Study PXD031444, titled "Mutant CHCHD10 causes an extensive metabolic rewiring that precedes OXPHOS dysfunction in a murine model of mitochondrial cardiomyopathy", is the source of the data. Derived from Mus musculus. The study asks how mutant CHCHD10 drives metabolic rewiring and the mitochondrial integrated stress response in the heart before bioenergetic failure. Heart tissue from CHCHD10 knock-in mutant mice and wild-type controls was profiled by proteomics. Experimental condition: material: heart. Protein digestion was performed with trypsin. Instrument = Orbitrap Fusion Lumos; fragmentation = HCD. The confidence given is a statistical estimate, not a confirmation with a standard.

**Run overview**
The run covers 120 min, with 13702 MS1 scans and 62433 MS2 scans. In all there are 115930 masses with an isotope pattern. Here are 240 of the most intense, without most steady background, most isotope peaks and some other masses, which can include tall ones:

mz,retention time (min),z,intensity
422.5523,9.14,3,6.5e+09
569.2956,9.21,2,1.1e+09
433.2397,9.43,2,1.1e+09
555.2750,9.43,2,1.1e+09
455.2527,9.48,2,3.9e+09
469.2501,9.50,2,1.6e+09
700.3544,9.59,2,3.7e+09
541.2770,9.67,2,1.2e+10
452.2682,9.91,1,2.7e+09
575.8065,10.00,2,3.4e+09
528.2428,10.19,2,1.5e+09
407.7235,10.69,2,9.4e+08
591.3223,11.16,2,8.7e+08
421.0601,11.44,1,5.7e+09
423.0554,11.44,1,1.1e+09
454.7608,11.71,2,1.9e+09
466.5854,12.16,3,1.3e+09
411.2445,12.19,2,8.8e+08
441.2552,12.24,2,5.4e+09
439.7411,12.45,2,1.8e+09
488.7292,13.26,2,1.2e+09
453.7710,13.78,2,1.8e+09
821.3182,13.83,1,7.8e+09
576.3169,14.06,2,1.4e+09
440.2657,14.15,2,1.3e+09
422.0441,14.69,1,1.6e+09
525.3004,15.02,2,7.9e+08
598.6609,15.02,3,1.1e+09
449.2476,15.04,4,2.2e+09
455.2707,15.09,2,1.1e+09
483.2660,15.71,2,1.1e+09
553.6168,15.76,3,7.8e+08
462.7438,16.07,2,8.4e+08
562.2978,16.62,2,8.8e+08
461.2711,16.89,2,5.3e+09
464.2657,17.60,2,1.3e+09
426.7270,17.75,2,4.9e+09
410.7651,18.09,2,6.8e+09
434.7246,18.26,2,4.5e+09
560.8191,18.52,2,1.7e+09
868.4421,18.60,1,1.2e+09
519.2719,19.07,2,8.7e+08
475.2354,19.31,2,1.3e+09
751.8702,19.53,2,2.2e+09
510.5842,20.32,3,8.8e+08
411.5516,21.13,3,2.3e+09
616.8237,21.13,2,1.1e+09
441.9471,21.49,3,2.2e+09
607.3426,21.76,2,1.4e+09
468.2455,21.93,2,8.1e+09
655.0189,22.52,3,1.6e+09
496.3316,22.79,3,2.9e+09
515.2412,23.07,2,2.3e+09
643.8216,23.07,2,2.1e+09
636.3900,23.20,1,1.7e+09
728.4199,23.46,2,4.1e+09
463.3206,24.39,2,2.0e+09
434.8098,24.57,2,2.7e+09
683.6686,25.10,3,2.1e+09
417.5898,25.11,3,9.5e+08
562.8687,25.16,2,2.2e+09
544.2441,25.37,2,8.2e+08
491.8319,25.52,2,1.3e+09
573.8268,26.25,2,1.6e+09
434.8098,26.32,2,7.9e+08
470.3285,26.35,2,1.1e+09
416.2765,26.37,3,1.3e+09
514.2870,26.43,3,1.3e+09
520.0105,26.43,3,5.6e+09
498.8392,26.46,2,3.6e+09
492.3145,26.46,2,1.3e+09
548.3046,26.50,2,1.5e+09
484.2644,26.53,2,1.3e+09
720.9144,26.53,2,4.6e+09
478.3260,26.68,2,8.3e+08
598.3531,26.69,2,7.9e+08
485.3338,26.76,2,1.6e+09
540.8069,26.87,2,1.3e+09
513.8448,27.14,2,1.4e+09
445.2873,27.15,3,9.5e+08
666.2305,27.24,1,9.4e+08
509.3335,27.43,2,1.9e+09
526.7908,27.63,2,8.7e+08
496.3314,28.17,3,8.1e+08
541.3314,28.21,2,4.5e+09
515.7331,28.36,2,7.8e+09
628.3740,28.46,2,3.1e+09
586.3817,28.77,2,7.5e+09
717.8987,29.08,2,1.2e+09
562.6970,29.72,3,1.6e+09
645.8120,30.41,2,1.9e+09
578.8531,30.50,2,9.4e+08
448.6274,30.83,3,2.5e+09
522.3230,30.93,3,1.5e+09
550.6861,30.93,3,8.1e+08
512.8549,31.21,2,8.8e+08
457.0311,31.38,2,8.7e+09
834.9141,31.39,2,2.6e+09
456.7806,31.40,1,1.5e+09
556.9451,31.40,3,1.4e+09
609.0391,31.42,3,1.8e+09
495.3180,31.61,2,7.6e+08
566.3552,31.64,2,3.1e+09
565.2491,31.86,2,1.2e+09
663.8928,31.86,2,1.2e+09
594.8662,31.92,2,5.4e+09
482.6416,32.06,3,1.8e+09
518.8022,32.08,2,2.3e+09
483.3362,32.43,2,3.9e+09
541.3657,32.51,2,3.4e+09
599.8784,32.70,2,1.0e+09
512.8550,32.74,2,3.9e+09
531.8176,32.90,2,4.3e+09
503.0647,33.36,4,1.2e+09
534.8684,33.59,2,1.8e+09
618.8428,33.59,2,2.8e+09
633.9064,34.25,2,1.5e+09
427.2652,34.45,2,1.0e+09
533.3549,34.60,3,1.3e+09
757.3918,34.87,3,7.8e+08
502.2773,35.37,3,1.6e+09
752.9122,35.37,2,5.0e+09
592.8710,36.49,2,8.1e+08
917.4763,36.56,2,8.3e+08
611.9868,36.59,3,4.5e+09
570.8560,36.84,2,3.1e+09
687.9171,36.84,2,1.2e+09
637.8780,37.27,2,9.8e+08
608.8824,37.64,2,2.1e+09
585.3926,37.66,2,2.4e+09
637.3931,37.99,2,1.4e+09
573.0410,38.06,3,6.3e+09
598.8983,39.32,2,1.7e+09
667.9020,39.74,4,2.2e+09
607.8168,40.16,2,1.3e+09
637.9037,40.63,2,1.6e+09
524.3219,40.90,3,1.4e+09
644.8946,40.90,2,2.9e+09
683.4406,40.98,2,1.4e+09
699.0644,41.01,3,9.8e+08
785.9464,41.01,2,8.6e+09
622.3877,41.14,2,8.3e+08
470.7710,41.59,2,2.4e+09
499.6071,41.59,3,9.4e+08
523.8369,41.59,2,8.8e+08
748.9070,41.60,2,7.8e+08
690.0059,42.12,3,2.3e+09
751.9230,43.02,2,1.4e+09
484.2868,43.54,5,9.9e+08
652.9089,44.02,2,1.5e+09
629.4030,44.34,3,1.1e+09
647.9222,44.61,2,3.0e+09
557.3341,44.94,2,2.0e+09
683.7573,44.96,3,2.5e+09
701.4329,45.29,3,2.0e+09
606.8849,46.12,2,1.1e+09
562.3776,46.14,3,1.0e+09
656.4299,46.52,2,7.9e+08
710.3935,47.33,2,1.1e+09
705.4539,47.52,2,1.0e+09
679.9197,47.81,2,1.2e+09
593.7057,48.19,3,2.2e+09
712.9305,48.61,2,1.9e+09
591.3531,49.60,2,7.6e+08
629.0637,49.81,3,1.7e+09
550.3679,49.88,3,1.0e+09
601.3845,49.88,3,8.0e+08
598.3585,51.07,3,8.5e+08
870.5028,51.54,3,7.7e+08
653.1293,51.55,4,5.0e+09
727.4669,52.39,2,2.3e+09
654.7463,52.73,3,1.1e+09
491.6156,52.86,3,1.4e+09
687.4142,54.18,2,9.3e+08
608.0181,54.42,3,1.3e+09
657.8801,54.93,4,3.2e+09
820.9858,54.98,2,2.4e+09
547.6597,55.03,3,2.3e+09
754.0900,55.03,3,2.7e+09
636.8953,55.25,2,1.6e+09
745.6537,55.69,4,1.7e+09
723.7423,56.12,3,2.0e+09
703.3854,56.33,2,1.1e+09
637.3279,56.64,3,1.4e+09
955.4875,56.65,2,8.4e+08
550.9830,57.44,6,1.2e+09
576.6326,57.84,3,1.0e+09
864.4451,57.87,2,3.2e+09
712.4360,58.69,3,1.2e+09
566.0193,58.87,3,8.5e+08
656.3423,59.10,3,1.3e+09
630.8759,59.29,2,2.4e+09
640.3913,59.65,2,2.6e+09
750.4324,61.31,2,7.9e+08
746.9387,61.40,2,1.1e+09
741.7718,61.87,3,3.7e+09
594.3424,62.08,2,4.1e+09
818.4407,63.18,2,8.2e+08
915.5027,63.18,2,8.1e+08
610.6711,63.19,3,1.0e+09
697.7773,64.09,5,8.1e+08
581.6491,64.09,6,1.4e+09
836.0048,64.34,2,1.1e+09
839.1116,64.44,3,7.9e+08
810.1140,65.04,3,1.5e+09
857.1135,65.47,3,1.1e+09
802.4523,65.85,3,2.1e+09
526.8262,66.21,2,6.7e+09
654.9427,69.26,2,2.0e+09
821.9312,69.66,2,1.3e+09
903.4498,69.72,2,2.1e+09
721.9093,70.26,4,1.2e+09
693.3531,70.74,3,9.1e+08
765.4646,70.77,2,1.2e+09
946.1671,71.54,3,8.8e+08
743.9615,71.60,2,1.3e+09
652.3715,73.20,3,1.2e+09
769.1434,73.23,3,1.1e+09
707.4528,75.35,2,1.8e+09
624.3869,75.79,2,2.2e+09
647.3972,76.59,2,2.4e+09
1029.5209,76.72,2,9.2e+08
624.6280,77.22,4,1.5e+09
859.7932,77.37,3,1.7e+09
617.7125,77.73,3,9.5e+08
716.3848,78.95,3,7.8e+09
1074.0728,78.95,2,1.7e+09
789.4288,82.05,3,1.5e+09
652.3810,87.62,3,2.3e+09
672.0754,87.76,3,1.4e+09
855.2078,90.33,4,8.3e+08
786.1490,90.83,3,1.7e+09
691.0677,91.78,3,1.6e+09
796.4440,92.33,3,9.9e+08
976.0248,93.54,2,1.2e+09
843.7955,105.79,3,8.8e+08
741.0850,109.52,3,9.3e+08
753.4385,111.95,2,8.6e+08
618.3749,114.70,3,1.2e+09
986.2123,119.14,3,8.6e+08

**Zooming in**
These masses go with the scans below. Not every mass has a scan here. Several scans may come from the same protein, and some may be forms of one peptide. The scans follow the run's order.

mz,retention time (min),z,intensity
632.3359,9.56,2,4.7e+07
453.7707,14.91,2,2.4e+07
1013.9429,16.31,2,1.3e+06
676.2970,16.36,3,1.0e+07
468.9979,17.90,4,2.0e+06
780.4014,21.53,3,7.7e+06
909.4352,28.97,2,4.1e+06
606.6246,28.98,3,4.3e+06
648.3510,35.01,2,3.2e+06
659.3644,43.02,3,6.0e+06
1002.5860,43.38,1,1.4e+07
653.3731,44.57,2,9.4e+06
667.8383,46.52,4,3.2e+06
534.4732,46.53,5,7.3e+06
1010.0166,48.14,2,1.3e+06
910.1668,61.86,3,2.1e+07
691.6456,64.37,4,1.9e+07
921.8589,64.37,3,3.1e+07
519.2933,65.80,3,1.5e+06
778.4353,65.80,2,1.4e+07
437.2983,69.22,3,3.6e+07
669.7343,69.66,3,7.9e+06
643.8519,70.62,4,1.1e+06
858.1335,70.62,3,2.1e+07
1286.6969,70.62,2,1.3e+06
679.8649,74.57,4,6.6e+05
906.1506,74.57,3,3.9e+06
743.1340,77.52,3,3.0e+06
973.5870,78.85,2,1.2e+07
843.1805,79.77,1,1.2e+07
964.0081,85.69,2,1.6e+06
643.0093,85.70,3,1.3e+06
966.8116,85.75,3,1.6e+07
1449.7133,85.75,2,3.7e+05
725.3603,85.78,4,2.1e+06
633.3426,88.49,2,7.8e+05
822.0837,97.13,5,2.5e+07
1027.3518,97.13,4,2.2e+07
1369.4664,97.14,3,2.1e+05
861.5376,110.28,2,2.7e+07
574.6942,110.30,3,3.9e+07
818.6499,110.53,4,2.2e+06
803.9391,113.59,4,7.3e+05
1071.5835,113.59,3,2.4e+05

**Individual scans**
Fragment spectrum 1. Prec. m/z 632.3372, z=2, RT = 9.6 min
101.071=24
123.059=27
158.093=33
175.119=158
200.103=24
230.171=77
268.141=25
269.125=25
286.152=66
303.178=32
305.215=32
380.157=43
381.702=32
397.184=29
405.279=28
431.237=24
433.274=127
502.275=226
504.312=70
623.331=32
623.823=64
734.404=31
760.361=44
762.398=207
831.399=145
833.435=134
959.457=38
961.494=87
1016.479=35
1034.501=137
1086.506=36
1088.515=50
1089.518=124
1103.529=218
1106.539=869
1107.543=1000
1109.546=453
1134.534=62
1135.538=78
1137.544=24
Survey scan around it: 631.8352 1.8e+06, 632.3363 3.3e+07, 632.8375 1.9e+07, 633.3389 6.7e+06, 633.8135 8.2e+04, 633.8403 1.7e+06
Fragment annotation: y(1) +R = 175.119, y(2) +Q = 303.178, y(3) +Q = 431.237, y(4) +A = 502.275, y(6) +EE = 760.361, y(7) +A = 831.399, b(1) +(tmtpro)-Q = 433.274, b(2) +A = 504.312, b(4) +EE = 762.398, b(5) +A = 833.435, b(6) +Q = 961.494, y(1)-NH3 = 158.093, y(2)-NH3 = 286.152, a(1) = 405.279, a(4) = 734.404, precursor-H2O++ = 623.331, precursor-NH3++ = 623.823, immonium Q = 101.071, tag ion = 305.215
Suggested sequence: (tmtpro)-QAEEAQQR, confident, 99%
Source protein: Laminin subunit beta-2 (Lamb2, Q61292)

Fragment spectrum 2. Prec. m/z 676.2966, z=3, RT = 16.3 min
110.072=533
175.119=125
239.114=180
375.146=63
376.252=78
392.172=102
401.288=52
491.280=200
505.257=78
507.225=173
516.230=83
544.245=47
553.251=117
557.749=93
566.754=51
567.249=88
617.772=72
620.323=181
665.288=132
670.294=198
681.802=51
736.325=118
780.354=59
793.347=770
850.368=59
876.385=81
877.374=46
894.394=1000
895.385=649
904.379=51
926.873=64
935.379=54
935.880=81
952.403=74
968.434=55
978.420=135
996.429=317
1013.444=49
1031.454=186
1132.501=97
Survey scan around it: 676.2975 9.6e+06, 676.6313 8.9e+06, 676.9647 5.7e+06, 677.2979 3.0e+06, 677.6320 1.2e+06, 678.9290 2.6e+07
Fragment annotation: y(1) +R = 175.119, y(3) +GC(cam) = 392.172, y(4) +L = 505.257, y(5) +C(cam) = 665.288, y(6) +A = 736.325, y(7) +G = 793.347, y(8) +T = 894.394, y(9) +H = 1031.454, y(9)++ = 516.230, y(10) +T = 1132.501, y(10)++ = 566.754, b(1) +(tmtpro)-A = 376.252, b(2) +D = 491.280, b(3) +E = 620.323, b(4) +C(cam) = 780.354, b(5) +D = 895.385, b(6) +T = 996.429, b(7)++ +H = 567.249, b(8)++ +T = 617.772, b(10)++ +GA = 681.802, y(3)-NH3 = 375.146, y(8)-H2O = 876.385, y(9)-H2O = 1013.444, y(9)-H2O++ = 507.225, y(10)-H2O++ = 557.749, b(5)-H2O = 877.374, b(6)-H2O = 978.420, a(6) = 968.434, precursor-H2O+++ = 670.294, TH internal = 239.114, immonium H = 110.072
Suggested sequence: (tmtpro)-ADEC(cam)DTHTGAC(cam)LGC(cam)R, confident, 99%
Source protein: Laminin subunit beta-2 (Lamb2, Q61292)

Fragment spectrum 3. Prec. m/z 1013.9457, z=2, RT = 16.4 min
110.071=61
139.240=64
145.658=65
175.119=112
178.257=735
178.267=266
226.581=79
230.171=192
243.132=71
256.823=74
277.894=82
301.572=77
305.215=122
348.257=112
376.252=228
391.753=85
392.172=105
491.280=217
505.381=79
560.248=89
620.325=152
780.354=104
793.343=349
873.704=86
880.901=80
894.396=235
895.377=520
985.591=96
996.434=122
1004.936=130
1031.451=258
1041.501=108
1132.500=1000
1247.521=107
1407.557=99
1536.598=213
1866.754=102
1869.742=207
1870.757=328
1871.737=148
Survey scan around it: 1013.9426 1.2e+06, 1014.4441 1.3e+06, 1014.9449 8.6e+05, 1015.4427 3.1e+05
The same neutral mass as scan 2, in a different charge state and at about the same time. Shared peaks include scan 2's b(5), b(6), y(1), y(3), y(7), y(8), y(9) and y(10).
Fragment annotation: y(1) +R = 175.119, y(3) +GC(cam) = 392.172, y(7) = 793.343, y(8) +T = 894.396, y(9) +H = 1031.451, y(10) +T = 1132.500, y(11) +D = 1247.521, y(12) +C(cam) = 1407.557, y(13) +E = 1536.598, b(1) +(tmtpro)-A = 376.252, b(2) +D = 491.280, b(3) +E = 620.325, b(4) +C(cam) = 780.354, b(5) +D = 895.377, b(6) +T = 996.434, a(1) = 348.257, precursor-H2O++ = 1004.936, immonium H = 110.071, tag ion = 305.215
Suggested sequence: (tmtpro)-ADEC(cam)DTHTGAC(cam)LGC(cam)R, confident, 99%
Source protein: Laminin subunit beta-2 (Lamb2, Q61292)

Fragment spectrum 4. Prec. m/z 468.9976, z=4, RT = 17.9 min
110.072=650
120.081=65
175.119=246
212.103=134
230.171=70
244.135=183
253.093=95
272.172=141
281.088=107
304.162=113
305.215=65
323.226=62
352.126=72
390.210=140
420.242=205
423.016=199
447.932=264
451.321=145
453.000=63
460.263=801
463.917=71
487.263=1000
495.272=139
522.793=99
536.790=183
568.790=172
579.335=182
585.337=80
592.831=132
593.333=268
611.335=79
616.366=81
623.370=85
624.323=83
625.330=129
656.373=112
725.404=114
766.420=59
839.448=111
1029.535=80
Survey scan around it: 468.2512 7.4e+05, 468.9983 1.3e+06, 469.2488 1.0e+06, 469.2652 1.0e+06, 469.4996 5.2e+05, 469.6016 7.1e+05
Fragment annotation: y(1) +R = 175.119, y(3) +NT = 390.210, y(4) +P = 487.263, y(4)++ = 244.135, y(5) +H = 624.323, b(1) +(tmtpro)-D = 420.242, b(6)++ = 495.272, b(7)++ +M(ox) = 568.790, b(8)++ +L = 625.330, precursor-CH4SO++++ = 453.000, PN internal = 212.103, immonium H = 110.072, tag ion = 305.215
Suggested sequence: (tmtpro)-DDRIQGM(ox)LHPNTR, confident, 99%
Source protein: Laminin subunit beta-2 (Lamb2, Q61292)

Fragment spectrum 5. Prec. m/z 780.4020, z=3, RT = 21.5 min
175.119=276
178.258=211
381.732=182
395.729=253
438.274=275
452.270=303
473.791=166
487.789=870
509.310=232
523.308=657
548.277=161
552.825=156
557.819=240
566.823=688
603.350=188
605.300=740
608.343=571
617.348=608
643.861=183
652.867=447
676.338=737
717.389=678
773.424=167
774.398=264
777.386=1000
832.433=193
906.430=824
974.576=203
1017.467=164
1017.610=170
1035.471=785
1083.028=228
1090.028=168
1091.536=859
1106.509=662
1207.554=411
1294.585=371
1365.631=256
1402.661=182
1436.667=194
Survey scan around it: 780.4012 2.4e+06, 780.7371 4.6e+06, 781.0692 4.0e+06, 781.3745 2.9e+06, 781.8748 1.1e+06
Fragment annotation: y(1) +R = 175.119, y(5) = 548.277, y(6) +G = 605.300, y(7) +A = 676.338, y(8) +T = 777.386, y(9) +E = 906.430, y(10) +E = 1035.471, y(11) +A = 1106.509, y(12) +T = 1207.554, y(13) +S = 1294.585, y(14) +A = 1365.631, y(15) +A = 1436.667, b(5)++ = 395.729, b(6)++ +L = 452.270, b(7) +A = 974.576, b(7)++ = 487.789, b(8)++ +A = 523.308, b(9)++ +S = 566.823, b(10)++ +T = 617.348, b(11)++ +A = 652.867, b(12)++ +E = 717.389, b(14)++ +ET = 832.433, y(10)-H2O = 1017.467, b(5)-NH3 = 773.424, b(9)-H2O++ = 557.819, b(10)-H2O++ = 608.343, b(11)-H2O++ = 643.861, precursor-H2O+++ = 774.398
Suggested sequence: (tmtpro)-RAGNSLAASTAEETAGSAQSR, confident, 99%
Source protein: Laminin subunit beta-2 (Lamb2, Q61292)

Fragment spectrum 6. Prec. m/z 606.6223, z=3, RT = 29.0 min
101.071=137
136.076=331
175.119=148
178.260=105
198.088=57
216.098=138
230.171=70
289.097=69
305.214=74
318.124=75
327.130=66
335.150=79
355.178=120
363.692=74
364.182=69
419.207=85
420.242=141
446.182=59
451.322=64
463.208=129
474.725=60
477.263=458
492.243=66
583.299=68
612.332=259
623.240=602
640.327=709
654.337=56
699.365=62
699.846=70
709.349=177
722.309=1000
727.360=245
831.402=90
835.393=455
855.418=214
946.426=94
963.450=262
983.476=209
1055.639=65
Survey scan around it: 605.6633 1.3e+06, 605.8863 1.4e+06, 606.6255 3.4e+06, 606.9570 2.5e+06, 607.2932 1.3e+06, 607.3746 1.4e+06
Fragment annotation: y(1) +R = 175.119, y(2) +C(cam) = 335.150, y(3) +Q = 463.208, y(4) +C(cam) = 623.240, y(5) +V = 722.309, y(6) +I = 835.393, y(7) +Q = 963.450, b(1) +(tmtpro)-D = 420.242, b(2) +G = 477.263, b(3) +Y = 640.327, b(4) +S = 727.360, b(5) +Q = 855.418, b(6) +Q = 983.476, y(2)-NH3 = 318.124, y(3)-NH3 = 446.182, y(7)-NH3 = 946.426, b(4)-H2O = 709.349, a(3) = 612.332, a(4) = 699.365, SQ-H2O internal = 198.088, SQ internal = 216.098, C(cam)Q internal = 289.097, immonium Q = 101.071, immonium Y = 136.076, tag ion = 305.214
Suggested sequence: (tmtpro)-DGYSQQIVC(cam)QC(cam)R, fairly confident, 90%
Source protein: Laminin subunit beta-2 (Lamb2, Q61292)

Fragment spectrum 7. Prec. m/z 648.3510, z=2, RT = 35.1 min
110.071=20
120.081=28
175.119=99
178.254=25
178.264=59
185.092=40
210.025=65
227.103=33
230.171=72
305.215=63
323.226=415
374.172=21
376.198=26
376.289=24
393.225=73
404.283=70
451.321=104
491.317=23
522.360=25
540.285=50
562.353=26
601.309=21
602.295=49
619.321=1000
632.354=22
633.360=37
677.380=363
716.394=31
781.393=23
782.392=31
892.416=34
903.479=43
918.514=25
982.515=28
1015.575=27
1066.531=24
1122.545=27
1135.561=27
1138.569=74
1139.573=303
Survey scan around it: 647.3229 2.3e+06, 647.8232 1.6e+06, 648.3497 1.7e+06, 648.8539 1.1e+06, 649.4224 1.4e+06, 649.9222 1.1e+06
Fragment annotation: y(1) +R = 175.119, y(3) +FA = 393.225, y(5) +PE = 619.321, y(8) +SAD = 892.416, b(1) +(tmtpro)-V = 404.283, b(2) +S = 491.317, b(3) +A = 562.353, b(4) +D = 677.380, b(6) +PE = 903.479, y(3)-NH3 = 376.198, y(5)-H2O = 601.309, y(5)-NH3 = 602.295, a(1) = 376.289, PE internal = 227.103, PEF internal = 374.172, immonium F = 120.081, tag ion = 305.215
Suggested sequence: (tmtpro)-VSADPEFAR, confident, 99%
Source protein: Carbonyl reductase [NADPH] 2 (Cbr2, P08074)

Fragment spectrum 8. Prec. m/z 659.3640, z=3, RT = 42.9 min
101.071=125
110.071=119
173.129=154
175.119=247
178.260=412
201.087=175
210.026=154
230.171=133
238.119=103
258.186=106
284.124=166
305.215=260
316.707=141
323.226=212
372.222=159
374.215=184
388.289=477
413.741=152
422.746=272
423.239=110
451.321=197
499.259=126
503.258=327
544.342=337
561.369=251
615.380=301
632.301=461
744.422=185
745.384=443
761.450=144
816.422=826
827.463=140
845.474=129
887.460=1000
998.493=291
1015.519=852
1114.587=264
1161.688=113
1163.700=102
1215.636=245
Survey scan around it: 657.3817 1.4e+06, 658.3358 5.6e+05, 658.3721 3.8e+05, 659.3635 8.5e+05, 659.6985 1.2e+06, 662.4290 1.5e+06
Fragment annotation: y(1) +R = 175.119, y(3) +AQ = 374.215, y(4) +E = 503.258, y(5) +E = 632.301, y(6) +L = 745.384, y(7) +A = 816.422, y(8) +A = 887.460, y(9) +Q = 1015.519, y(10) +V = 1114.587, y(11) +T = 1215.636, b(2) +QK(tmtpro) = 561.369, b(3)++ +A = 316.707, b(4) +E = 761.450, y(9)-NH3 = 998.493, y(9)-H2O++ = 499.259, b(2)-NH3 = 544.342, b(3)-NH3 = 615.380, b(4)-NH3 = 744.422, b(4)-H2O++ = 372.222, b(5)-NH3 = 845.474, b(5)-H2O++ = 422.746, b(5)-NH3++ = 423.239, a(1) = 101.071, AE internal = 201.087, tag ion = 305.215
Suggested sequence: QK(tmtpro)AETVQAALEEAQR, confident, 99%
Source protein: Laminin subunit beta-2 (Lamb2, Q61292)

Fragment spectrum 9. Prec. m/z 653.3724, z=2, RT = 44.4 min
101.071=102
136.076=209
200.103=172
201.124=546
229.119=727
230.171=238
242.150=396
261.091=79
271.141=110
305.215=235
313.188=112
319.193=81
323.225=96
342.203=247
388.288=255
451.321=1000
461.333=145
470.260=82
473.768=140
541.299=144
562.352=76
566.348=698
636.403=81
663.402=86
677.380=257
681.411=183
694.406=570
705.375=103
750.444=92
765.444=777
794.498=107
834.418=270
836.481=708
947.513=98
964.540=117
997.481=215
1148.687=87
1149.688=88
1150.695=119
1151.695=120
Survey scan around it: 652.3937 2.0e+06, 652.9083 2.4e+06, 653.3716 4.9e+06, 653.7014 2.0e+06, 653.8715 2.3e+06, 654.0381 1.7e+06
Fragment annotation: y(1) +K(tmtpro) = 451.321, y(2) +D = 566.348, y(3) +Q = 694.406, y(4) +A = 765.444, y(5) +A = 836.481, y(6) +Q = 964.540, b(2) +DL = 229.119, b(3) +L = 342.203, b(4) +Q = 470.260, b(5) +A = 541.299, y(3)-NH3 = 677.380, y(6)-NH3 = 947.513, y(6)-H2O++ = 473.768, a(2) = 201.124, QA internal = 200.103, LQ internal = 242.150, QAA internal = 271.141, LQA internal = 313.188, immonium Q = 101.071, tag ion = 305.215
Suggested sequence: DLLQAAQDK(tmtpro), confident, 99%
Source protein: Laminin subunit beta-2 (Lamb2, Q61292)

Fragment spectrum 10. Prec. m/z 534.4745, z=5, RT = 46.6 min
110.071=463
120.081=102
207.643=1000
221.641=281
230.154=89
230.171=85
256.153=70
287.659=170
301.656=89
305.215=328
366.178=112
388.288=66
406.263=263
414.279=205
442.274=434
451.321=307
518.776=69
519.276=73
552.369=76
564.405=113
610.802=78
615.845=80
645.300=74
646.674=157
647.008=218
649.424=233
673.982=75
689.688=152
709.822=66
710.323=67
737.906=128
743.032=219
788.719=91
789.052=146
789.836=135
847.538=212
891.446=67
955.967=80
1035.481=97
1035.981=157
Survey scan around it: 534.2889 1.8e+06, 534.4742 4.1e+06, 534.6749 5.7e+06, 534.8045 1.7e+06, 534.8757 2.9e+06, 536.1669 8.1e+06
Fragment annotation: y(1) +K(tmtpro) = 451.321, y(2) +T = 552.369, y(3) +P = 649.424, y(7)++ = 615.845, y(9)++ +PF = 737.906, y(12)+++ +FC(cam)R = 646.674, y(13)+++ +E = 689.688, y(14)+++ +C(cam) = 743.032, b(1) +(tmtpro)-H = 442.274, b(1)++ = 221.641, b(2)++ +C(cam) = 301.656, b(3)++ +E = 366.178, b(12)+++ = 673.982, a(1) = 414.279, immonium H = 110.071, immonium F = 120.081, tag ion = 305.215, y(12)+++ iso1 = 647.008
Suggested sequence: (tmtpro)-HC(cam)EFC(cam)RPFFYRDPTK(tmtpro), confident, 99%
Source protein: Laminin subunit beta-2 (Lamb2, Q61292)

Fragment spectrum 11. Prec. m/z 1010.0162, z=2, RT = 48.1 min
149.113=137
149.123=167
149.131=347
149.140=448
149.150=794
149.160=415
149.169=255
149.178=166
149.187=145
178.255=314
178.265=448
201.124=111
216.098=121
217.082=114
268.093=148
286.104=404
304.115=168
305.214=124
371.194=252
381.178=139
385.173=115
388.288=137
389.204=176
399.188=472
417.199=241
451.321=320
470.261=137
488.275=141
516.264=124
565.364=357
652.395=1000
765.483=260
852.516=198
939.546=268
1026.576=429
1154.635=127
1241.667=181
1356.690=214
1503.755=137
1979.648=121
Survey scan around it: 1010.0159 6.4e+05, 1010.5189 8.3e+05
Fragment annotation: y(1) +K(tmtpro) = 451.321, y(2) +N = 565.364, y(3) +S = 652.395, y(4) +I = 765.483, y(5) +S = 852.516, y(6) +S = 939.546, y(7) +S = 1026.576, y(8) +Q = 1154.635, y(9) +S = 1241.667, y(10) +D = 1356.690, y(11) +F = 1503.755, b(2) +ES = 217.082, b(3) +S = 304.115, b(4) +L = 417.199, b(5) +V = 516.264, b(3)-H2O = 286.104, b(4)-H2O = 399.188, a(4) = 389.204, a(5) = 488.275, SL internal = 201.124, SQ internal = 216.098, tag ion = 305.214
Suggested sequence: ESSLVFDSQSSSISNK(tmtpro), confident, 99%
Source protein: Aminopeptidase N (Anpep, P97449)

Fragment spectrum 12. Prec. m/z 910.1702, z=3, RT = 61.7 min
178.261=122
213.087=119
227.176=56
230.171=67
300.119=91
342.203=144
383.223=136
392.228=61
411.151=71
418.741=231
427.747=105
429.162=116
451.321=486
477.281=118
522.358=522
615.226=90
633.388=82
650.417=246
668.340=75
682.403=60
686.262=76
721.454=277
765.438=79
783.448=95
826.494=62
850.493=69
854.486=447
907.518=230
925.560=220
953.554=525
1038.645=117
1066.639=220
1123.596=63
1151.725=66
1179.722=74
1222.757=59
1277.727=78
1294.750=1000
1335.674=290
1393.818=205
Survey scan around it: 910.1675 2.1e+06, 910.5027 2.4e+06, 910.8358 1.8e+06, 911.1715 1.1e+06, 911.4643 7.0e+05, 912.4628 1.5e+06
Fragment annotation: y(1) +K(tmtpro) = 451.321, y(2) +A = 522.358, y(3) +Q = 650.417, y(4) +A = 721.454, y(5) +E = 850.493, y(6) +G = 907.518, y(8) +SE = 1123.596, y(10) +PD = 1335.674, y(10)++ = 668.340, b(7) = 682.403, b(8) +T = 783.448, b(8)++ = 392.228, b(9) +A = 854.486, b(9)++ = 427.747, b(10) +V = 953.554, b(10)++ = 477.281, b(11) +L = 1066.639, b(12) +L = 1179.722, b(13) +D = 1294.750, b(14) +V = 1393.818, y(3)-NH3 = 633.388, b(8)-H2O = 765.438, b(8)-H2O++ = 383.223, b(9)-H2O++ = 418.741, b(13)-NH3 = 1277.727, a(9) = 826.494, a(10) = 925.560, a(11) = 1038.645, a(12) = 1151.725, PD internal = 213.087, LL internal = 227.176, PDS internal = 300.119, LLD internal = 342.203, PDSE internal = 429.162, PDSEGE internal = 615.226
Suggested sequence: RLVGQGATAVLLDVPDSEGEAQAK(tmtpro), confident, 99%
Source protein: 3-hydroxyacyl-CoA dehydrogenase type-2 (Hsd17b10, A2AFQ2)

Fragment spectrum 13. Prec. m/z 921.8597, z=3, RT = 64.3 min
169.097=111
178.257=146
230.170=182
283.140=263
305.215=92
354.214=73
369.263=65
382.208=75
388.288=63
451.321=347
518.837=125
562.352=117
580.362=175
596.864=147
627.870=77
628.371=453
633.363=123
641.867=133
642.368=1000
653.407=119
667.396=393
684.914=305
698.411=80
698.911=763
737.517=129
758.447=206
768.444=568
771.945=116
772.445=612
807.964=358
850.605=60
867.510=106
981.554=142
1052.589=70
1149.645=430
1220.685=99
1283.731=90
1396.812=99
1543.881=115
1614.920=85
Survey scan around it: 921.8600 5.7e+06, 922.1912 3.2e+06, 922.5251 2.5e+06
Fragment annotation: y(1) +K(tmtpro) = 451.321, y(2) +E = 580.362, y(3) +S = 667.396, y(4) +T = 768.444, y(5) +V = 867.510, y(6) +N = 981.554, y(7) +A = 1052.589, y(8) +P = 1149.645, y(9) +A = 1220.685, b(1) +(tmtpro)-K(tmtpro) = 737.517, b(1)++ = 369.263, b(2) +L = 850.605, b(4)++ +GE = 518.837, b(5)++ +S = 562.352, b(6) +C(cam) = 1283.731, b(6)++ = 642.368, b(7) +I = 1396.812, b(7)++ = 698.911, b(8) +F = 1543.881, b(8)++ = 772.445, b(9) +A = 1614.920, b(9)++ = 807.964, b(6)-H2O++ = 633.363, AP internal = 169.097, PAN internal = 283.140, PANV internal = 382.208, tag ion = 305.215
Suggested sequence: (tmtpro)-K(tmtpro)LGESC(cam)IFAPANVTSEK(tmtpro), confident, 99%
Source protein: 3-hydroxyacyl-CoA dehydrogenase type-2 (Hsd17b10, A2AFQ2)

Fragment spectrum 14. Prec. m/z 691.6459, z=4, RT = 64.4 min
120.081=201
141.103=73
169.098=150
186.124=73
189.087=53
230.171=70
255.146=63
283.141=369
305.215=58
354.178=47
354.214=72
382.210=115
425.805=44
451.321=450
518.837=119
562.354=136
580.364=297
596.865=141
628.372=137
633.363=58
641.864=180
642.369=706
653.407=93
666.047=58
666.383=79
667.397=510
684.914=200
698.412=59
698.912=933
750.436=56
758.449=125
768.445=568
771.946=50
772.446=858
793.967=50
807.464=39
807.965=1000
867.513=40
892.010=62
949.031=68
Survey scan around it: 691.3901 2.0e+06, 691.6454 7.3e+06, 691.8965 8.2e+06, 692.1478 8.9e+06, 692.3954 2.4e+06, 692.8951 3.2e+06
Same neutral mass as scan 13, in a different charge state and at about the same time. Recurring here: scan 13's b(7)++, b(8)++, b(9)++, y(1), y(2), y(3), y(4) and y(5).
Fragment annotation: y(1) +K(tmtpro) = 451.321, y(2) +E = 580.364, y(3) +S = 667.397, y(4) +T = 768.445, y(5) +V = 867.513, b(2)++ +(tmtpro)-K(tmtpro)L = 425.805, b(4)++ +GE = 518.837, b(5)++ +S = 562.354, b(6)++ +C(cam) = 642.369, b(7)++ +I = 698.912, b(8)++ +F = 772.446, b(9)++ +A = 807.965, b(11)++ +PA = 892.010, b(12)++ +N = 949.031, y(4)-H2O = 750.436, b(6)-H2O++ = 633.363, AP-CO internal = 141.103, AP internal = 169.098, TS internal = 189.087, PAN internal = 283.141, APAN internal = 354.178, PANV internal = 382.210, immonium F = 120.081, tag ion = 305.215
Suggested sequence: (tmtpro)-K(tmtpro)LGESC(cam)IFAPANVTSEK(tmtpro), confident, 99%
Source protein: 3-hydroxyacyl-CoA dehydrogenase type-2 (Hsd17b10, A2AFQ2)

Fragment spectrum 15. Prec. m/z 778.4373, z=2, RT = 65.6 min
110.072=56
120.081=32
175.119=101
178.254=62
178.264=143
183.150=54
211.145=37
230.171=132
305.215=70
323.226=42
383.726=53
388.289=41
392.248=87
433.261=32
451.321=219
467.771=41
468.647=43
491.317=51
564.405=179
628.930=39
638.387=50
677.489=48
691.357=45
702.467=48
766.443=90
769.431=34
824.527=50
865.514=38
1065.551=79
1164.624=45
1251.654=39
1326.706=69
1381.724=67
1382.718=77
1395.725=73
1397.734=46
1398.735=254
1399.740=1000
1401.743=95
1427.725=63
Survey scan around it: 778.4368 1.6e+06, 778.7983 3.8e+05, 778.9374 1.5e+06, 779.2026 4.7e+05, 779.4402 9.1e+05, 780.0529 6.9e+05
Fragment annotation: y(1) +R = 175.119, y(6) = 691.357, y(9) +FQV = 1065.551, y(10) +V = 1164.624, b(1) +(tmtpro)-S = 392.248, b(2) +V = 491.317, b(3) +F = 638.387, b(4) +Q = 766.443, b(5) +V = 865.514, precursor-H2O++ = 769.431, immonium F = 120.081, tag ion = 305.215
Suggested sequence: (tmtpro)-SVFQVSQMVAR, confident, 99%
Source protein: Carbonyl reductase [NADPH] 2 (Cbr2, P08074)

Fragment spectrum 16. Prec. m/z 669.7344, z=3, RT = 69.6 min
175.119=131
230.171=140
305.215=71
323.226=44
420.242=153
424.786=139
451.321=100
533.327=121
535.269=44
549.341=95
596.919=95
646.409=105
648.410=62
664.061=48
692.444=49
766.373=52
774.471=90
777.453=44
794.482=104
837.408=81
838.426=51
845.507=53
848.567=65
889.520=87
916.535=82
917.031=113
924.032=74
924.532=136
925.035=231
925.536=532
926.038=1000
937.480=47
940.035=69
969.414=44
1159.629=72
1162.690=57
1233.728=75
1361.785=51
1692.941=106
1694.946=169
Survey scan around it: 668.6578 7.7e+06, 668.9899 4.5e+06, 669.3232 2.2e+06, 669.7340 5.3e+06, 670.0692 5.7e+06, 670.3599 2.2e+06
Fragment annotation: y(1) +R = 175.119, y(4) +K(tmtpro)LQ = 848.567, y(4)++ = 424.786, y(7) +AQD = 1162.690, y(8) +A = 1233.728, y(9) +Q = 1361.785, y(11)++ +LL = 794.482, b(1) +(tmtpro)-D = 420.242, b(2) +L = 533.327, b(3) +L = 646.409, b(4) +Q = 774.471, b(5) +A = 845.507, b(8) +AQD = 1159.629, precursor-NH3+++ = 664.061, tag ion = 305.215
Suggested sequence: (tmtpro)-DLLQAAQDK(tmtpro)LQR, confident, 99%
Source protein: Laminin subunit beta-2 (Lamb2, Q61292)

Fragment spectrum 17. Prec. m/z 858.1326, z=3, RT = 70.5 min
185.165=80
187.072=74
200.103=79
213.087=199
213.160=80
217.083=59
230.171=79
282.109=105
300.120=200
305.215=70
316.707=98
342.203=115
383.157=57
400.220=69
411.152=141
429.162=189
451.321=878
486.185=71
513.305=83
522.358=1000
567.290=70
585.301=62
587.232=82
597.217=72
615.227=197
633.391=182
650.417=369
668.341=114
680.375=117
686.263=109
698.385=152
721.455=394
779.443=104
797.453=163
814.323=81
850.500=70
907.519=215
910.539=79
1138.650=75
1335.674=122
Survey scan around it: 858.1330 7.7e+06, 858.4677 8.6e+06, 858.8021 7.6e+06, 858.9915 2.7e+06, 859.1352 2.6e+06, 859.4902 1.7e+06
Relative to scan 12, this peptide measures about 156.11 Da lighter. The peaks in common include scan 12's y(1), y(2), y(3), y(4), y(5), y(6), y(10) and y(10)++. Shifted by that mass: scan 12's b(9) to 698.385 (b(8) here), b(10) to 797.453 (b(9) here), b(11) to 910.539 (b(10) here), b(13) to 1138.650 (b(12) here).
Fragment annotation: y(1) +K(tmtpro) = 451.321, y(2) +A = 522.358, y(3) +Q = 650.417, y(4) +A = 721.455, y(5) +E = 850.500, y(6) +G = 907.519, y(10) = 1335.674, y(10)++ = 668.341, b(2) +LV = 213.160, b(8) = 698.385, b(9) +V = 797.453, b(10) +L = 910.539, b(12) +LD = 1138.650, y(3)-NH3 = 633.391, b(8)-H2O = 680.375, b(9)-H2O = 779.443, a(2) = 185.165, EG internal = 187.072, AQ internal = 200.103, PD internal = 213.087, SE internal = 217.083, PDS-H2O internal = 282.109, PDS internal = 300.120, LLD internal = 342.203, PDSE internal = 429.162, PDSEG internal = 486.185, PDSEGE internal = 615.227, tag ion = 305.215
Suggested sequence: LVGQGATAVLLDVPDSEGEAQAK(tmtpro), confident, 99%
Source protein: 3-hydroxyacyl-CoA dehydrogenase type-2 (Hsd17b10, A2AFQ2)

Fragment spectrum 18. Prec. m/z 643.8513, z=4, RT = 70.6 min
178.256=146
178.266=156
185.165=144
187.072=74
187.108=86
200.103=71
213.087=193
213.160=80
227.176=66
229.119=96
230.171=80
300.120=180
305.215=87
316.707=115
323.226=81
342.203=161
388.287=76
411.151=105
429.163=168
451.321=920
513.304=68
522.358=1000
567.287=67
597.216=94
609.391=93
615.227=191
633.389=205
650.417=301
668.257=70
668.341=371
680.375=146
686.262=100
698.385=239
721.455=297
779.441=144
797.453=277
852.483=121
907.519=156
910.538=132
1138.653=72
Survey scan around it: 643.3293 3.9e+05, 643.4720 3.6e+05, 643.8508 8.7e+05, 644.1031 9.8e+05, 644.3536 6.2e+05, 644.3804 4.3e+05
The same neutral mass as scan 17, at another charge and at about the same time. The peaks in common include that scan's b(10), b(12), y(1), y(2), y(3), y(4), y(6) and y(10)++.
Fragment annotation: y(1) +K(tmtpro) = 451.321, y(2) +A = 522.358, y(3) +Q = 650.417, y(4) +A = 721.455, y(6) +GE = 907.519, y(10)++ = 668.341, b(2) +LV = 213.160, b(8) = 698.385, b(9) +V = 797.453, b(10) +L = 910.538, b(12) +LD = 1138.653, y(3)-NH3 = 633.389, b(8)-H2O = 680.375, b(9)-H2O = 779.441, a(2) = 185.165, EG internal = 187.072, AQ internal = 200.103, PD internal = 213.087, LL internal = 227.176, LD internal = 229.119, PDS internal = 300.120, LLD internal = 342.203, PDSE internal = 429.163, PDSEGE internal = 615.227, tag ion = 305.215
Suggested sequence: LVGQGATAVLLDVPDSEGEAQAK(tmtpro), confident, 99%
Source protein: 3-hydroxyacyl-CoA dehydrogenase type-2 (Hsd17b10, A2AFQ2)

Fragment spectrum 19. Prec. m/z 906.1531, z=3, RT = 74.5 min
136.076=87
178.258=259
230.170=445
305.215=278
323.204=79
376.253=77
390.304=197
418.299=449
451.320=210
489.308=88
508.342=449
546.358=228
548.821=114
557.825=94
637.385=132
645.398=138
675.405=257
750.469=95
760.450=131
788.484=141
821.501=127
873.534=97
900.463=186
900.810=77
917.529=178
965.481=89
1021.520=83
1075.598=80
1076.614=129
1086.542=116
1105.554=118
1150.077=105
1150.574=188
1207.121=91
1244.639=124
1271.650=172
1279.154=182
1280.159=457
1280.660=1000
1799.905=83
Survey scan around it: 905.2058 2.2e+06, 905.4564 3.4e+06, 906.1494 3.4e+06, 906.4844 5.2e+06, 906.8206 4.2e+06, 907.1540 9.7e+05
Fragment annotation: y(1) +K(tmtpro) = 451.320, y(2) +G = 508.342, y(3) +E = 637.385, y(4) +L = 750.469, y(5) +A = 821.501, y(6)++ +R = 489.308, y(13) = 1799.905, y(13)++ = 900.463, y(15)++ +LE = 1021.520, y(17)++ +QE = 1150.077, b(1) +(tmtpro)-L = 418.299, b(2) +Q = 546.358, b(3) +E = 675.405, b(4) +L = 788.484, b(5) +E = 917.529, b(7) +GT = 1075.598, a(1) = 390.304, immonium Y = 136.076, tag ion = 305.215, y(17)++ iso1 = 1150.574
Suggested sequence: (tmtpro)-LQELEGTYEENERALEGK(tmtpro), confident, 99%
Source protein: Laminin subunit beta-2 (Lamb2, Q61292)

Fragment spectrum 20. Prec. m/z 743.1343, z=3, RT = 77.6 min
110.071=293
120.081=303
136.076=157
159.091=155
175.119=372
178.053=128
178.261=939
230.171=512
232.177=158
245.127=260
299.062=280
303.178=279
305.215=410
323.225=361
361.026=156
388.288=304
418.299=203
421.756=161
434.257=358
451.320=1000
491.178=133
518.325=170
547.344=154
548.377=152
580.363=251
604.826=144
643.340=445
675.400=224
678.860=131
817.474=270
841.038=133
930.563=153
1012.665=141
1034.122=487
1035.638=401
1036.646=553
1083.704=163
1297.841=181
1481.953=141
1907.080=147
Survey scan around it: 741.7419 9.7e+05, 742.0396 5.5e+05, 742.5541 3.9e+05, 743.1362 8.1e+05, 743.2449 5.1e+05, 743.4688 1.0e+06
Fragment annotation: y(1) +K(tmtpro) = 451.320, y(2) +E = 580.363, y(3) +K(tmtpro) = 1012.665, y(4) +A = 1083.704, y(6) +TL = 1297.841, y(8) +AL = 1481.953, y(10)++ +QA = 841.038, b(1) +(tmtpro)-E = 434.257, b(2) +I = 547.344, b(3) +Q = 675.400, b(5) +AA = 817.474, b(6) +L = 930.563, tag ion = 305.215
Suggested sequence: (tmtpro)-EIQAALTLAK(tmtpro)EK(tmtpro), confident, 99%
Source protein: 3-hydroxyacyl-CoA dehydrogenase type-2 (Hsd17b10, A2AFQ2)

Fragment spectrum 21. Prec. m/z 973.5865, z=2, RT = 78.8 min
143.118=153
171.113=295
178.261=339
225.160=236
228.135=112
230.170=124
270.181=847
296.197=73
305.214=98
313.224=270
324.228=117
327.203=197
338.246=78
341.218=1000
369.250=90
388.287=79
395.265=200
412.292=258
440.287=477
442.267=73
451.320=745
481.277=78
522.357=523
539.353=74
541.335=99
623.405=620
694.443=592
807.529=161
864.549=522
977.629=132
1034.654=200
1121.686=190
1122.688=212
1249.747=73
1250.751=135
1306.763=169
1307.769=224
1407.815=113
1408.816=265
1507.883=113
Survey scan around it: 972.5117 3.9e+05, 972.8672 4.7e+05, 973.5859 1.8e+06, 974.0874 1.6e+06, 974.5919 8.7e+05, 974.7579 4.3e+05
Fragment annotation: y(1) +K(tmtpro) = 451.320, y(2) +A = 522.357, y(3) +T = 623.405, y(4) +A = 694.443, y(5) +L = 807.529, y(6) +G = 864.549, y(7) +L = 977.629, y(8) +G = 1034.654, y(9) +S = 1121.686, y(11) +GA = 1249.747, y(12) +G = 1306.763, y(13) +T = 1407.815, b(2) +GL = 171.113, b(3) +V = 270.181, b(4) +A = 341.218, b(5) +V = 440.287, b(6) +V = 539.353, a(2) = 143.118, a(4) = 313.224, a(5) = 412.292, GLG internal = 228.135, VAVV internal = 369.250, tag ion = 305.214, y(9) iso1 = 1122.688, y(12) iso1 = 1307.769
Suggested sequence: GLVAVVTGGASGLGLATAK(tmtpro), confident, 99%
Source protein: 3-hydroxyacyl-CoA dehydrogenase type-2 (Hsd17b10, A2AFQ2)

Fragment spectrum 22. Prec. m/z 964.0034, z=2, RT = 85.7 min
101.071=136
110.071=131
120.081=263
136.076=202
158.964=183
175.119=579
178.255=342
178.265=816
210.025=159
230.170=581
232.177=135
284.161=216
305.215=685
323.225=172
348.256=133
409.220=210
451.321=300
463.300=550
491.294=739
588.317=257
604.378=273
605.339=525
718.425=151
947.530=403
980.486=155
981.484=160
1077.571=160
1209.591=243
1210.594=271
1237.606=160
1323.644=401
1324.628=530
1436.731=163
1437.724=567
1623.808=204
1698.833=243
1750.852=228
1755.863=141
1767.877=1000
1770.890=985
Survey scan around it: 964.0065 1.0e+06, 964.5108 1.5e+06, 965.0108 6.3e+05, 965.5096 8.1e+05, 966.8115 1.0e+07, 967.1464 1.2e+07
Fragment annotation: y(1) +R = 175.119, y(3) +SF = 409.220, y(5) +PV = 605.339, y(6) +L = 718.425, y(8) +TQ = 947.530, y(11) +SC(cam)E = 1323.644, y(12) +L = 1436.731, b(1) +(tmtpro)-W = 491.294, b(2) +L = 604.378, b(5) +SC(cam)E = 980.486, b(7) +TQ = 1209.591, y(5)-NH3 = 588.317, a(1) = 463.300, PVS internal = 284.161, immonium Q = 101.071, immonium F = 120.081, tag ion = 305.215, b(5) iso1 = 981.484, b(7) iso1 = 1210.594
Suggested sequence: (tmtpro)-WLSC(cam)ETQLPVSFR, fairly confident, 90%
Source protein: U5 small nuclear ribonucleoprotein 200 kDa helicase (Snrnp200, Q6P4T2)

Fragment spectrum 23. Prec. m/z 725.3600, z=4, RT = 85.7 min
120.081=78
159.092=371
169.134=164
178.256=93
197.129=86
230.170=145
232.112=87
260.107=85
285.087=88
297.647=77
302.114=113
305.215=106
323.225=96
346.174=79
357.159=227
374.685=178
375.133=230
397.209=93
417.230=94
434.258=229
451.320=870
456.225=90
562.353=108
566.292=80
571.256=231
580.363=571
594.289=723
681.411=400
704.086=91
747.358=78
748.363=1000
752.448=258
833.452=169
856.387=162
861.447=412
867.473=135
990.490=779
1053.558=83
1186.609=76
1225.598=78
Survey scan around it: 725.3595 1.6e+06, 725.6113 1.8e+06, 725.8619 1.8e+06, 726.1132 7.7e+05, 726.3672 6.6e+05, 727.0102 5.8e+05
Fragment annotation: y(1) +K(tmtpro) = 451.320, y(2) +E = 580.363, y(3) +T = 681.411, y(4) +A = 752.448, y(5) +D = 867.473, y(6) +W = 1053.558, y(8) +GD = 1225.598, b(1) +(tmtpro)-E = 434.258, b(2) +C(cam) = 594.289, b(4) +PG = 748.363, b(5) +I = 861.447, b(6) +E = 990.490, b(8) +PV = 1186.609, y(2)-H2O = 562.353, a(2) = 566.292, a(5) = 833.452, PV-CO internal = 169.134, PV internal = 197.129, VC(cam)-CO internal = 232.112, VC(cam) internal = 260.107, DW internal = 302.114, PVC(cam) internal = 357.159, C(cam)VD internal = 375.133, PGIE internal = 397.209, PVC(cam)V internal = 456.225, PVC(cam)VD internal = 571.256, immonium W = 159.092, tag ion = 305.215
Suggested sequence: (tmtpro)-EC(cam)PGIEPVC(cam)VDLGDWDATEK(tmtpro), confident, 99%
Source protein: Carbonyl reductase [NADPH] 2 (Cbr2, P08074)

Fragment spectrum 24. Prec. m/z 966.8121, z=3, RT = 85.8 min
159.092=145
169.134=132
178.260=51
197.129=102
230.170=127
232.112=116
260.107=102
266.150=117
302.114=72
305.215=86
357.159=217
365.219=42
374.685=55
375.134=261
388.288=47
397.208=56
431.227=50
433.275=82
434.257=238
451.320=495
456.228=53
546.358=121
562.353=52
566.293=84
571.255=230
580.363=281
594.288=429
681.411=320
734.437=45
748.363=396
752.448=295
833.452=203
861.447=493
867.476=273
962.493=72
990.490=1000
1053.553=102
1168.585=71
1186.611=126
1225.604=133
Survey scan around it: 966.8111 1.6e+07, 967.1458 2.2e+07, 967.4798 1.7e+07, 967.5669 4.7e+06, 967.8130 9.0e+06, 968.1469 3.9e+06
Same neutral mass as scan 23, in a different charge state and at about the same time. Recurring here: scan 23's b(8), y(1), y(2), y(3), y(4), y(5), y(6) and y(8).
Fragment annotation: y(1) +K(tmtpro) = 451.320, y(2) +E = 580.363, y(3) +T = 681.411, y(4) +A = 752.448, y(5) +D = 867.476, y(6) +W = 1053.553, y(7) +D = 1168.585, y(8) +G = 1225.604, b(1) +(tmtpro)-E = 434.257, b(2) +C(cam) = 594.288, b(4) +PG = 748.363, b(5) +I = 861.447, b(6) +E = 990.490, b(8) +PV = 1186.611, y(2)-H2O = 562.353, y(4)-H2O = 734.437, a(2) = 566.293, a(5) = 833.452, a(6) = 962.493, PV-CO internal = 169.134, PV internal = 197.129, VC(cam)-CO internal = 232.112, VC(cam) internal = 260.107, DW internal = 302.114, PVC(cam) internal = 357.159, C(cam)VD internal = 375.134, PGIE internal = 397.208, PVC(cam)V internal = 456.228, PVC(cam)VD internal = 571.255, immonium W = 159.092, tag ion = 305.215
Suggested sequence: (tmtpro)-EC(cam)PGIEPVC(cam)VDLGDWDATEK(tmtpro), confident, 99%
Source protein: Carbonyl reductase [NADPH] 2 (Cbr2, P08074)

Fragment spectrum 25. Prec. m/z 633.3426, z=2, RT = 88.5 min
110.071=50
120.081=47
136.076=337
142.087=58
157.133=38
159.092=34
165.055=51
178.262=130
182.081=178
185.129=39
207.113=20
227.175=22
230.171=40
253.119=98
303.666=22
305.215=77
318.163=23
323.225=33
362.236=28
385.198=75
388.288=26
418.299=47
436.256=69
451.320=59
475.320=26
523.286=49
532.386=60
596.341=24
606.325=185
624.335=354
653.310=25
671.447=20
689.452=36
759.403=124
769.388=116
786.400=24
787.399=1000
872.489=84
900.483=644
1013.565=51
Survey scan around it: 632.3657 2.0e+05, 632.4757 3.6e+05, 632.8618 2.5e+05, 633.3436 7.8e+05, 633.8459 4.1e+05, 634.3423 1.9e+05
Fragment annotation: y(1) +Y = 182.081, y(2) +A = 253.119, b(1) +(tmtpro)-M = 436.256, b(2) +S = 523.286, b(3) +T = 624.335, b(4) +Y = 787.399, b(5) +L = 900.483, b(6) +L = 1013.565, b(3)-H2O = 606.325, b(4)-H2O = 769.388, a(3) = 596.341, a(4) = 759.403, a(5) = 872.489, LA-CO internal = 157.133, LA internal = 185.129, LL internal = 227.175, immonium Y = 136.076, tag ion = 305.215
Suggested sequence: (tmtpro)-MSTYLLAY, confident, 99%
Source protein: Aminopeptidase N (Anpep, P97449)

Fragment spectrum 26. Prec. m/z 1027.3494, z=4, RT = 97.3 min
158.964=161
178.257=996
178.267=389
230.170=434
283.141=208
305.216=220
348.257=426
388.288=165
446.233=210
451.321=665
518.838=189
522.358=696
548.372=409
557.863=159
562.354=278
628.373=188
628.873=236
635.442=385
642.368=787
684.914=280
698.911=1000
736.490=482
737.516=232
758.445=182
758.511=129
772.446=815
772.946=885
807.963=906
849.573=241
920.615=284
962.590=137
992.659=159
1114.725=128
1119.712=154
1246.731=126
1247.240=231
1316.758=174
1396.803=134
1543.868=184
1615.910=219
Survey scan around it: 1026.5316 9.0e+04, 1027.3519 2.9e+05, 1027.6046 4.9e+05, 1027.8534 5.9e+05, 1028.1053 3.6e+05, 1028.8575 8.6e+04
Against scan 13, this peptide measures about 1342.81 Da heavier. Recurring here: scan 13's b(5)++, b(6)++, b(7), b(7)++, b(8), b(8)++, b(9)++ and y(1).
Fragment annotation: y(1) +K(tmtpro) = 451.321, y(2) +A = 522.358, y(3) +L = 635.442, y(4) +T = 736.490, y(5) +L = 849.573, y(6) +A = 920.615, y(8) +QA = 1119.712, y(18)++ = 1246.731, b(1) +(tmtpro)-K(tmtpro) = 737.516, b(4)++ +LGE = 518.838, b(5)++ +S = 562.354, b(6)++ +C(cam) = 642.368, b(7) +I = 1396.803, b(7)++ = 698.911, b(8) +F = 1543.868, b(8)++ = 772.446, b(9)++ +A = 807.963, PAN internal = 283.141, tag ion = 305.216, b(8)++ iso1 = 772.946, y(18)++ iso1 = 1247.240
Suggested sequence: (tmtpro)-K(tmtpro)LGESC(cam)IFAPANVTSEK(tmtpro)EIQAALTLAK(tmtpro), confident, 99%
Source protein: 3-hydroxyacyl-CoA dehydrogenase type-2 (Hsd17b10, A2AFQ2)

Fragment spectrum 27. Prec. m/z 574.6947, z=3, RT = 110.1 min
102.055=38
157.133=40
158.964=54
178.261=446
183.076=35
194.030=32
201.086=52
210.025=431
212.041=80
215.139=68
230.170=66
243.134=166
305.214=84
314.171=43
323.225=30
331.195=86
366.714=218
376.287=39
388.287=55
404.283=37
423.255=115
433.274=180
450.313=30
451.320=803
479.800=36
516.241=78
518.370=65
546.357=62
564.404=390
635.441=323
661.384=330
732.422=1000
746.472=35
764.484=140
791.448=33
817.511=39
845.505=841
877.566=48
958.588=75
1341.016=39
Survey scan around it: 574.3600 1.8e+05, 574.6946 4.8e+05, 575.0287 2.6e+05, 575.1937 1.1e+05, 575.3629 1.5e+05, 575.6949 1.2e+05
Fragment annotation: y(1) +K(tmtpro) = 451.320, y(2) +L = 564.404, y(3) +A = 635.441, y(4) +E = 764.484, y(5) +L = 877.566, b(1) +(tmtpro)-Q = 433.274, b(2) +L = 546.357, b(3) +D = 661.384, b(4) +A = 732.422, b(5) +L = 845.505, b(6) +L = 958.588, y(4)-H2O = 746.472, a(5) = 817.511, EA-H2O internal = 183.076, EA internal = 201.086, LE-CO internal = 215.139, LE internal = 243.134, LEA internal = 314.171, immonium E = 102.055, tag ion = 305.214
Suggested sequence: (tmtpro)-QLDALLEALK(tmtpro), confident, 99%
Source protein: Laminin subunit beta-2 (Lamb2, Q61292)

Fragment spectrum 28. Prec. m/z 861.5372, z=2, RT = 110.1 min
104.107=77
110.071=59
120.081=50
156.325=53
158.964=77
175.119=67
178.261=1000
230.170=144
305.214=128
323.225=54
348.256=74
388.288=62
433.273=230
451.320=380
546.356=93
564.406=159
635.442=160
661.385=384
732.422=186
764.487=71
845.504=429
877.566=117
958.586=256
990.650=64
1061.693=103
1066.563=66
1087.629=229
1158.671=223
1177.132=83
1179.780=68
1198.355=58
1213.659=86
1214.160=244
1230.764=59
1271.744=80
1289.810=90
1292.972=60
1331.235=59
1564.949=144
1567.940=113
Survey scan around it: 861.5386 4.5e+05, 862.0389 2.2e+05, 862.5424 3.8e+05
The same neutral mass as scan 27, at another charge and at about the same time. Shared peaks include that scan's b(4), b(5), b(6), y(1), y(2), y(3), y(4) and y(5).
Fragment annotation: y(1) +K(tmtpro) = 451.320, y(2) +L = 564.406, y(3) +A = 635.442, y(4) +E = 764.487, y(5) +L = 877.566, y(6) +L = 990.650, y(7) +A = 1061.693, y(9) +LD = 1289.810, b(1) +(tmtpro)-Q = 433.273, b(2) +L = 546.356, b(3) +D = 661.385, b(4) +A = 732.422, b(5) +L = 845.504, b(6) +L = 958.586, b(7) +E = 1087.629, b(8) +A = 1158.671, b(9) +L = 1271.744, tag ion = 305.214
Suggested sequence: (tmtpro)-QLDALLEALK(tmtpro), confident, 99%
Source protein: Laminin subunit beta-2 (Lamb2, Q61292)

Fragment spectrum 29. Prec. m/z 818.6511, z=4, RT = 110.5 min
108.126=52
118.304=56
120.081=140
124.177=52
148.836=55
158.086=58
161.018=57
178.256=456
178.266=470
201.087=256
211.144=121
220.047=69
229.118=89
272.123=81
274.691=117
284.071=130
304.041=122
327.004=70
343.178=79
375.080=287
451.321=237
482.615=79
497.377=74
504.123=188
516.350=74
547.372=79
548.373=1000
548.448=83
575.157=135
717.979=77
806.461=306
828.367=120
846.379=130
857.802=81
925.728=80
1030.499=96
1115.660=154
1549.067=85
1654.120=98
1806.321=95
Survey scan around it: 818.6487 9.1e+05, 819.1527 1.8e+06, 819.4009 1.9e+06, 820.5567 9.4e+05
Fragment annotation: no assignments
Suggested sequence: not identified

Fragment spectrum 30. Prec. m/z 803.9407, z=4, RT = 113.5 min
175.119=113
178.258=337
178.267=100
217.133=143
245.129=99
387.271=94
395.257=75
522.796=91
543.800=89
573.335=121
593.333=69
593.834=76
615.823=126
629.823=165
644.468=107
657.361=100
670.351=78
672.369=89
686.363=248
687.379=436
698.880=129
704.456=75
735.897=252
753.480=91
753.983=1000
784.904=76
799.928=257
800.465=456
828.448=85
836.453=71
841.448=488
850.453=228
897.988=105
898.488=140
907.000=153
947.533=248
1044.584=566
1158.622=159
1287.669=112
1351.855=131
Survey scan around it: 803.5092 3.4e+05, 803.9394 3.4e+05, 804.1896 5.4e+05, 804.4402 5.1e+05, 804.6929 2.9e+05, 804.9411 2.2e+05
Fragment annotation: y(1) +R = 175.119, y(3) +VI = 387.271, y(5) +GE = 573.335, y(6) +N = 687.379, y(7) +L = 800.465, y(8) +F = 947.533, y(9) +P = 1044.584, y(9)++ = 522.796, y(10) +N = 1158.622, y(11) +E = 1287.669, b(9)++ = 629.823, b(10)++ +L = 686.363, b(11)++ +V = 735.897, b(12)++ +Q = 799.928, b(13)++ +T = 850.453, b(14)++ +I = 907.000, y(6)-NH3 = 670.351, b(13)-H2O++ = 841.448, b(14)-H2O++ = 897.988, b(14)-NH3++ = 898.488, PF-CO internal = 217.133, PF internal = 245.129
Suggested sequence: (tmtpro)-LGDPAEYAHLVQTIIENPFLNGEVIR, confident, 99%
Source protein: 3-hydroxyacyl-CoA dehydrogenase type-2 (Hsd17b10, A2AFQ2)

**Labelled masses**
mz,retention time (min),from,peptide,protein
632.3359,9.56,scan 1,(tmtpro)-QAEEAQQR,Lamb2
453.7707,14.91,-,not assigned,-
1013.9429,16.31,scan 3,(tmtpro)-ADEC(cam)DTHTGAC(cam)LGC(cam)R,Lamb2
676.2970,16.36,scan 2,(tmtpro)-ADEC(cam)DTHTGAC(cam)LGC(cam)R,Lamb2
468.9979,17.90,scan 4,(tmtpro)-DDRIQGM(ox)LHPNTR,Lamb2
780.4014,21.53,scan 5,(tmtpro)-RAGNSLAASTAEETAGSAQSR,Lamb2
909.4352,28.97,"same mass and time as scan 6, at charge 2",(tmtpro)-DGYSQQIVC(cam)QC(cam)R,Lamb2
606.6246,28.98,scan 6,(tmtpro)-DGYSQQIVC(cam)QC(cam)R,Lamb2
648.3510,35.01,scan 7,(tmtpro)-VSADPEFAR,Cbr2
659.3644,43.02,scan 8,QK(tmtpro)AETVQAALEEAQR,Lamb2
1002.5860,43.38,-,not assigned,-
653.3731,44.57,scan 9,DLLQAAQDK(tmtpro),Lamb2
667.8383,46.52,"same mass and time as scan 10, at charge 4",(tmtpro)-HC(cam)EFC(cam)RPFFYRDPTK(tmtpro),Lamb2
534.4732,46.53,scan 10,(tmtpro)-HC(cam)EFC(cam)RPFFYRDPTK(tmtpro),Lamb2
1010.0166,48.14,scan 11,ESSLVFDSQSSSISNK(tmtpro),Anpep
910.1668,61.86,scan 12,RLVGQGATAVLLDVPDSEGEAQAK(tmtpro),Hsd17b10
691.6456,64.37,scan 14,(tmtpro)-K(tmtpro)LGESC(cam)IFAPANVTSEK(tmtpro),Hsd17b10
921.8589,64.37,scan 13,(tmtpro)-K(tmtpro)LGESC(cam)IFAPANVTSEK(tmtpro),Hsd17b10
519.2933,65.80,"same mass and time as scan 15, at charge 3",(tmtpro)-SVFQVSQMVAR,Cbr2
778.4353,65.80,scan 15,(tmtpro)-SVFQVSQMVAR,Cbr2
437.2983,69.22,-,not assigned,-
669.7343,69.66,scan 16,(tmtpro)-DLLQAAQDK(tmtpro)LQR,Lamb2
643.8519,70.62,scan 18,LVGQGATAVLLDVPDSEGEAQAK(tmtpro),Hsd17b10
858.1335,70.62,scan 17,LVGQGATAVLLDVPDSEGEAQAK(tmtpro),Hsd17b10
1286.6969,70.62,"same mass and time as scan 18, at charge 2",LVGQGATAVLLDVPDSEGEAQAK(tmtpro),Hsd17b10
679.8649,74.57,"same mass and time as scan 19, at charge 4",(tmtpro)-LQELEGTYEENERALEGK(tmtpro),Lamb2
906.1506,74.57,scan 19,(tmtpro)-LQELEGTYEENERALEGK(tmtpro),Lamb2
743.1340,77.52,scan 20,(tmtpro)-EIQAALTLAK(tmtpro)EK(tmtpro),Hsd17b10
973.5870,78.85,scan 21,GLVAVVTGGASGLGLATAK(tmtpro),Hsd17b10
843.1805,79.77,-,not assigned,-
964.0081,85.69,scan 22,(tmtpro)-WLSC(cam)ETQLPVSFR,Snrnp200
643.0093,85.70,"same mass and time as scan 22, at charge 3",(tmtpro)-WLSC(cam)ETQLPVSFR,Snrnp200
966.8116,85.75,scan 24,(tmtpro)-EC(cam)PGIEPVC(cam)VDLGDWDATEK(tmtpro),Cbr2
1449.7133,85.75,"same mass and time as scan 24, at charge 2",(tmtpro)-EC(cam)PGIEPVC(cam)VDLGDWDATEK(tmtpro),Cbr2
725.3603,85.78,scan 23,(tmtpro)-EC(cam)PGIEPVC(cam)VDLGDWDATEK(tmtpro),Cbr2
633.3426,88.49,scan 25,(tmtpro)-MSTYLLAY,Anpep
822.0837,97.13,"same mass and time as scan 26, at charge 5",(tmtpro)-K(tmtpro)LGESC(cam)IFAPANVTSEK(tmtpro)EIQAALTLAK(tmtpro),Hsd17b10
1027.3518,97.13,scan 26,(tmtpro)-K(tmtpro)LGESC(cam)IFAPANVTSEK(tmtpro)EIQAALTLAK(tmtpro),Hsd17b10
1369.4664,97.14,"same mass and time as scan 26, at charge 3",(tmtpro)-K(tmtpro)LGESC(cam)IFAPANVTSEK(tmtpro)EIQAALTLAK(tmtpro),Hsd17b10
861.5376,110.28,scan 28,(tmtpro)-QLDALLEALK(tmtpro),Lamb2
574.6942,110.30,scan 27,(tmtpro)-QLDALLEALK(tmtpro),Lamb2
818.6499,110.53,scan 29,not assigned,-
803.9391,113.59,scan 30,(tmtpro)-LGDPAEYAHLVQTIIENPFLNGEVIR,Hsd17b10
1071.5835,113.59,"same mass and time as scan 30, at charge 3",(tmtpro)-LGDPAEYAHLVQTIIENPFLNGEVIR,Hsd17b10

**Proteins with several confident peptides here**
- Scans 1, 2, 3, 4, 5, 6, 8, 9, 10, 16, 19, 27 and 28: 11 peptides of Laminin subunit beta-2 (Lamb2, Q61292). These scans cover residues 388-402, 664-676, 884-898, 947-958, 1484-1491, 1603-1617, 1663-1672, 1675-1695 and 1741-1770 of its 1799 residues.
- Scans 7, 15, 23 and 24: 3 peptides of Carbonyl reductase [NADPH] 2 (Cbr2, P08074). These scans cover residues 50-69, 110-120 and 190-198 of its 244 residues.
- Scans 11 and 25: 2 peptides of Aminopeptidase N (Anpep, P97449). These scans cover residues 274-281 and 363-378 of its 966 residues.
- Scans 12, 13, 14, 17, 18, 20, 21, 26 and 30: 7 peptides of 3-hydroxyacyl-CoA dehydrogenase type-2 (Hsd17b10, A2AFQ2). These scans cover residues 10-81 and 237-262 of its 271 residues.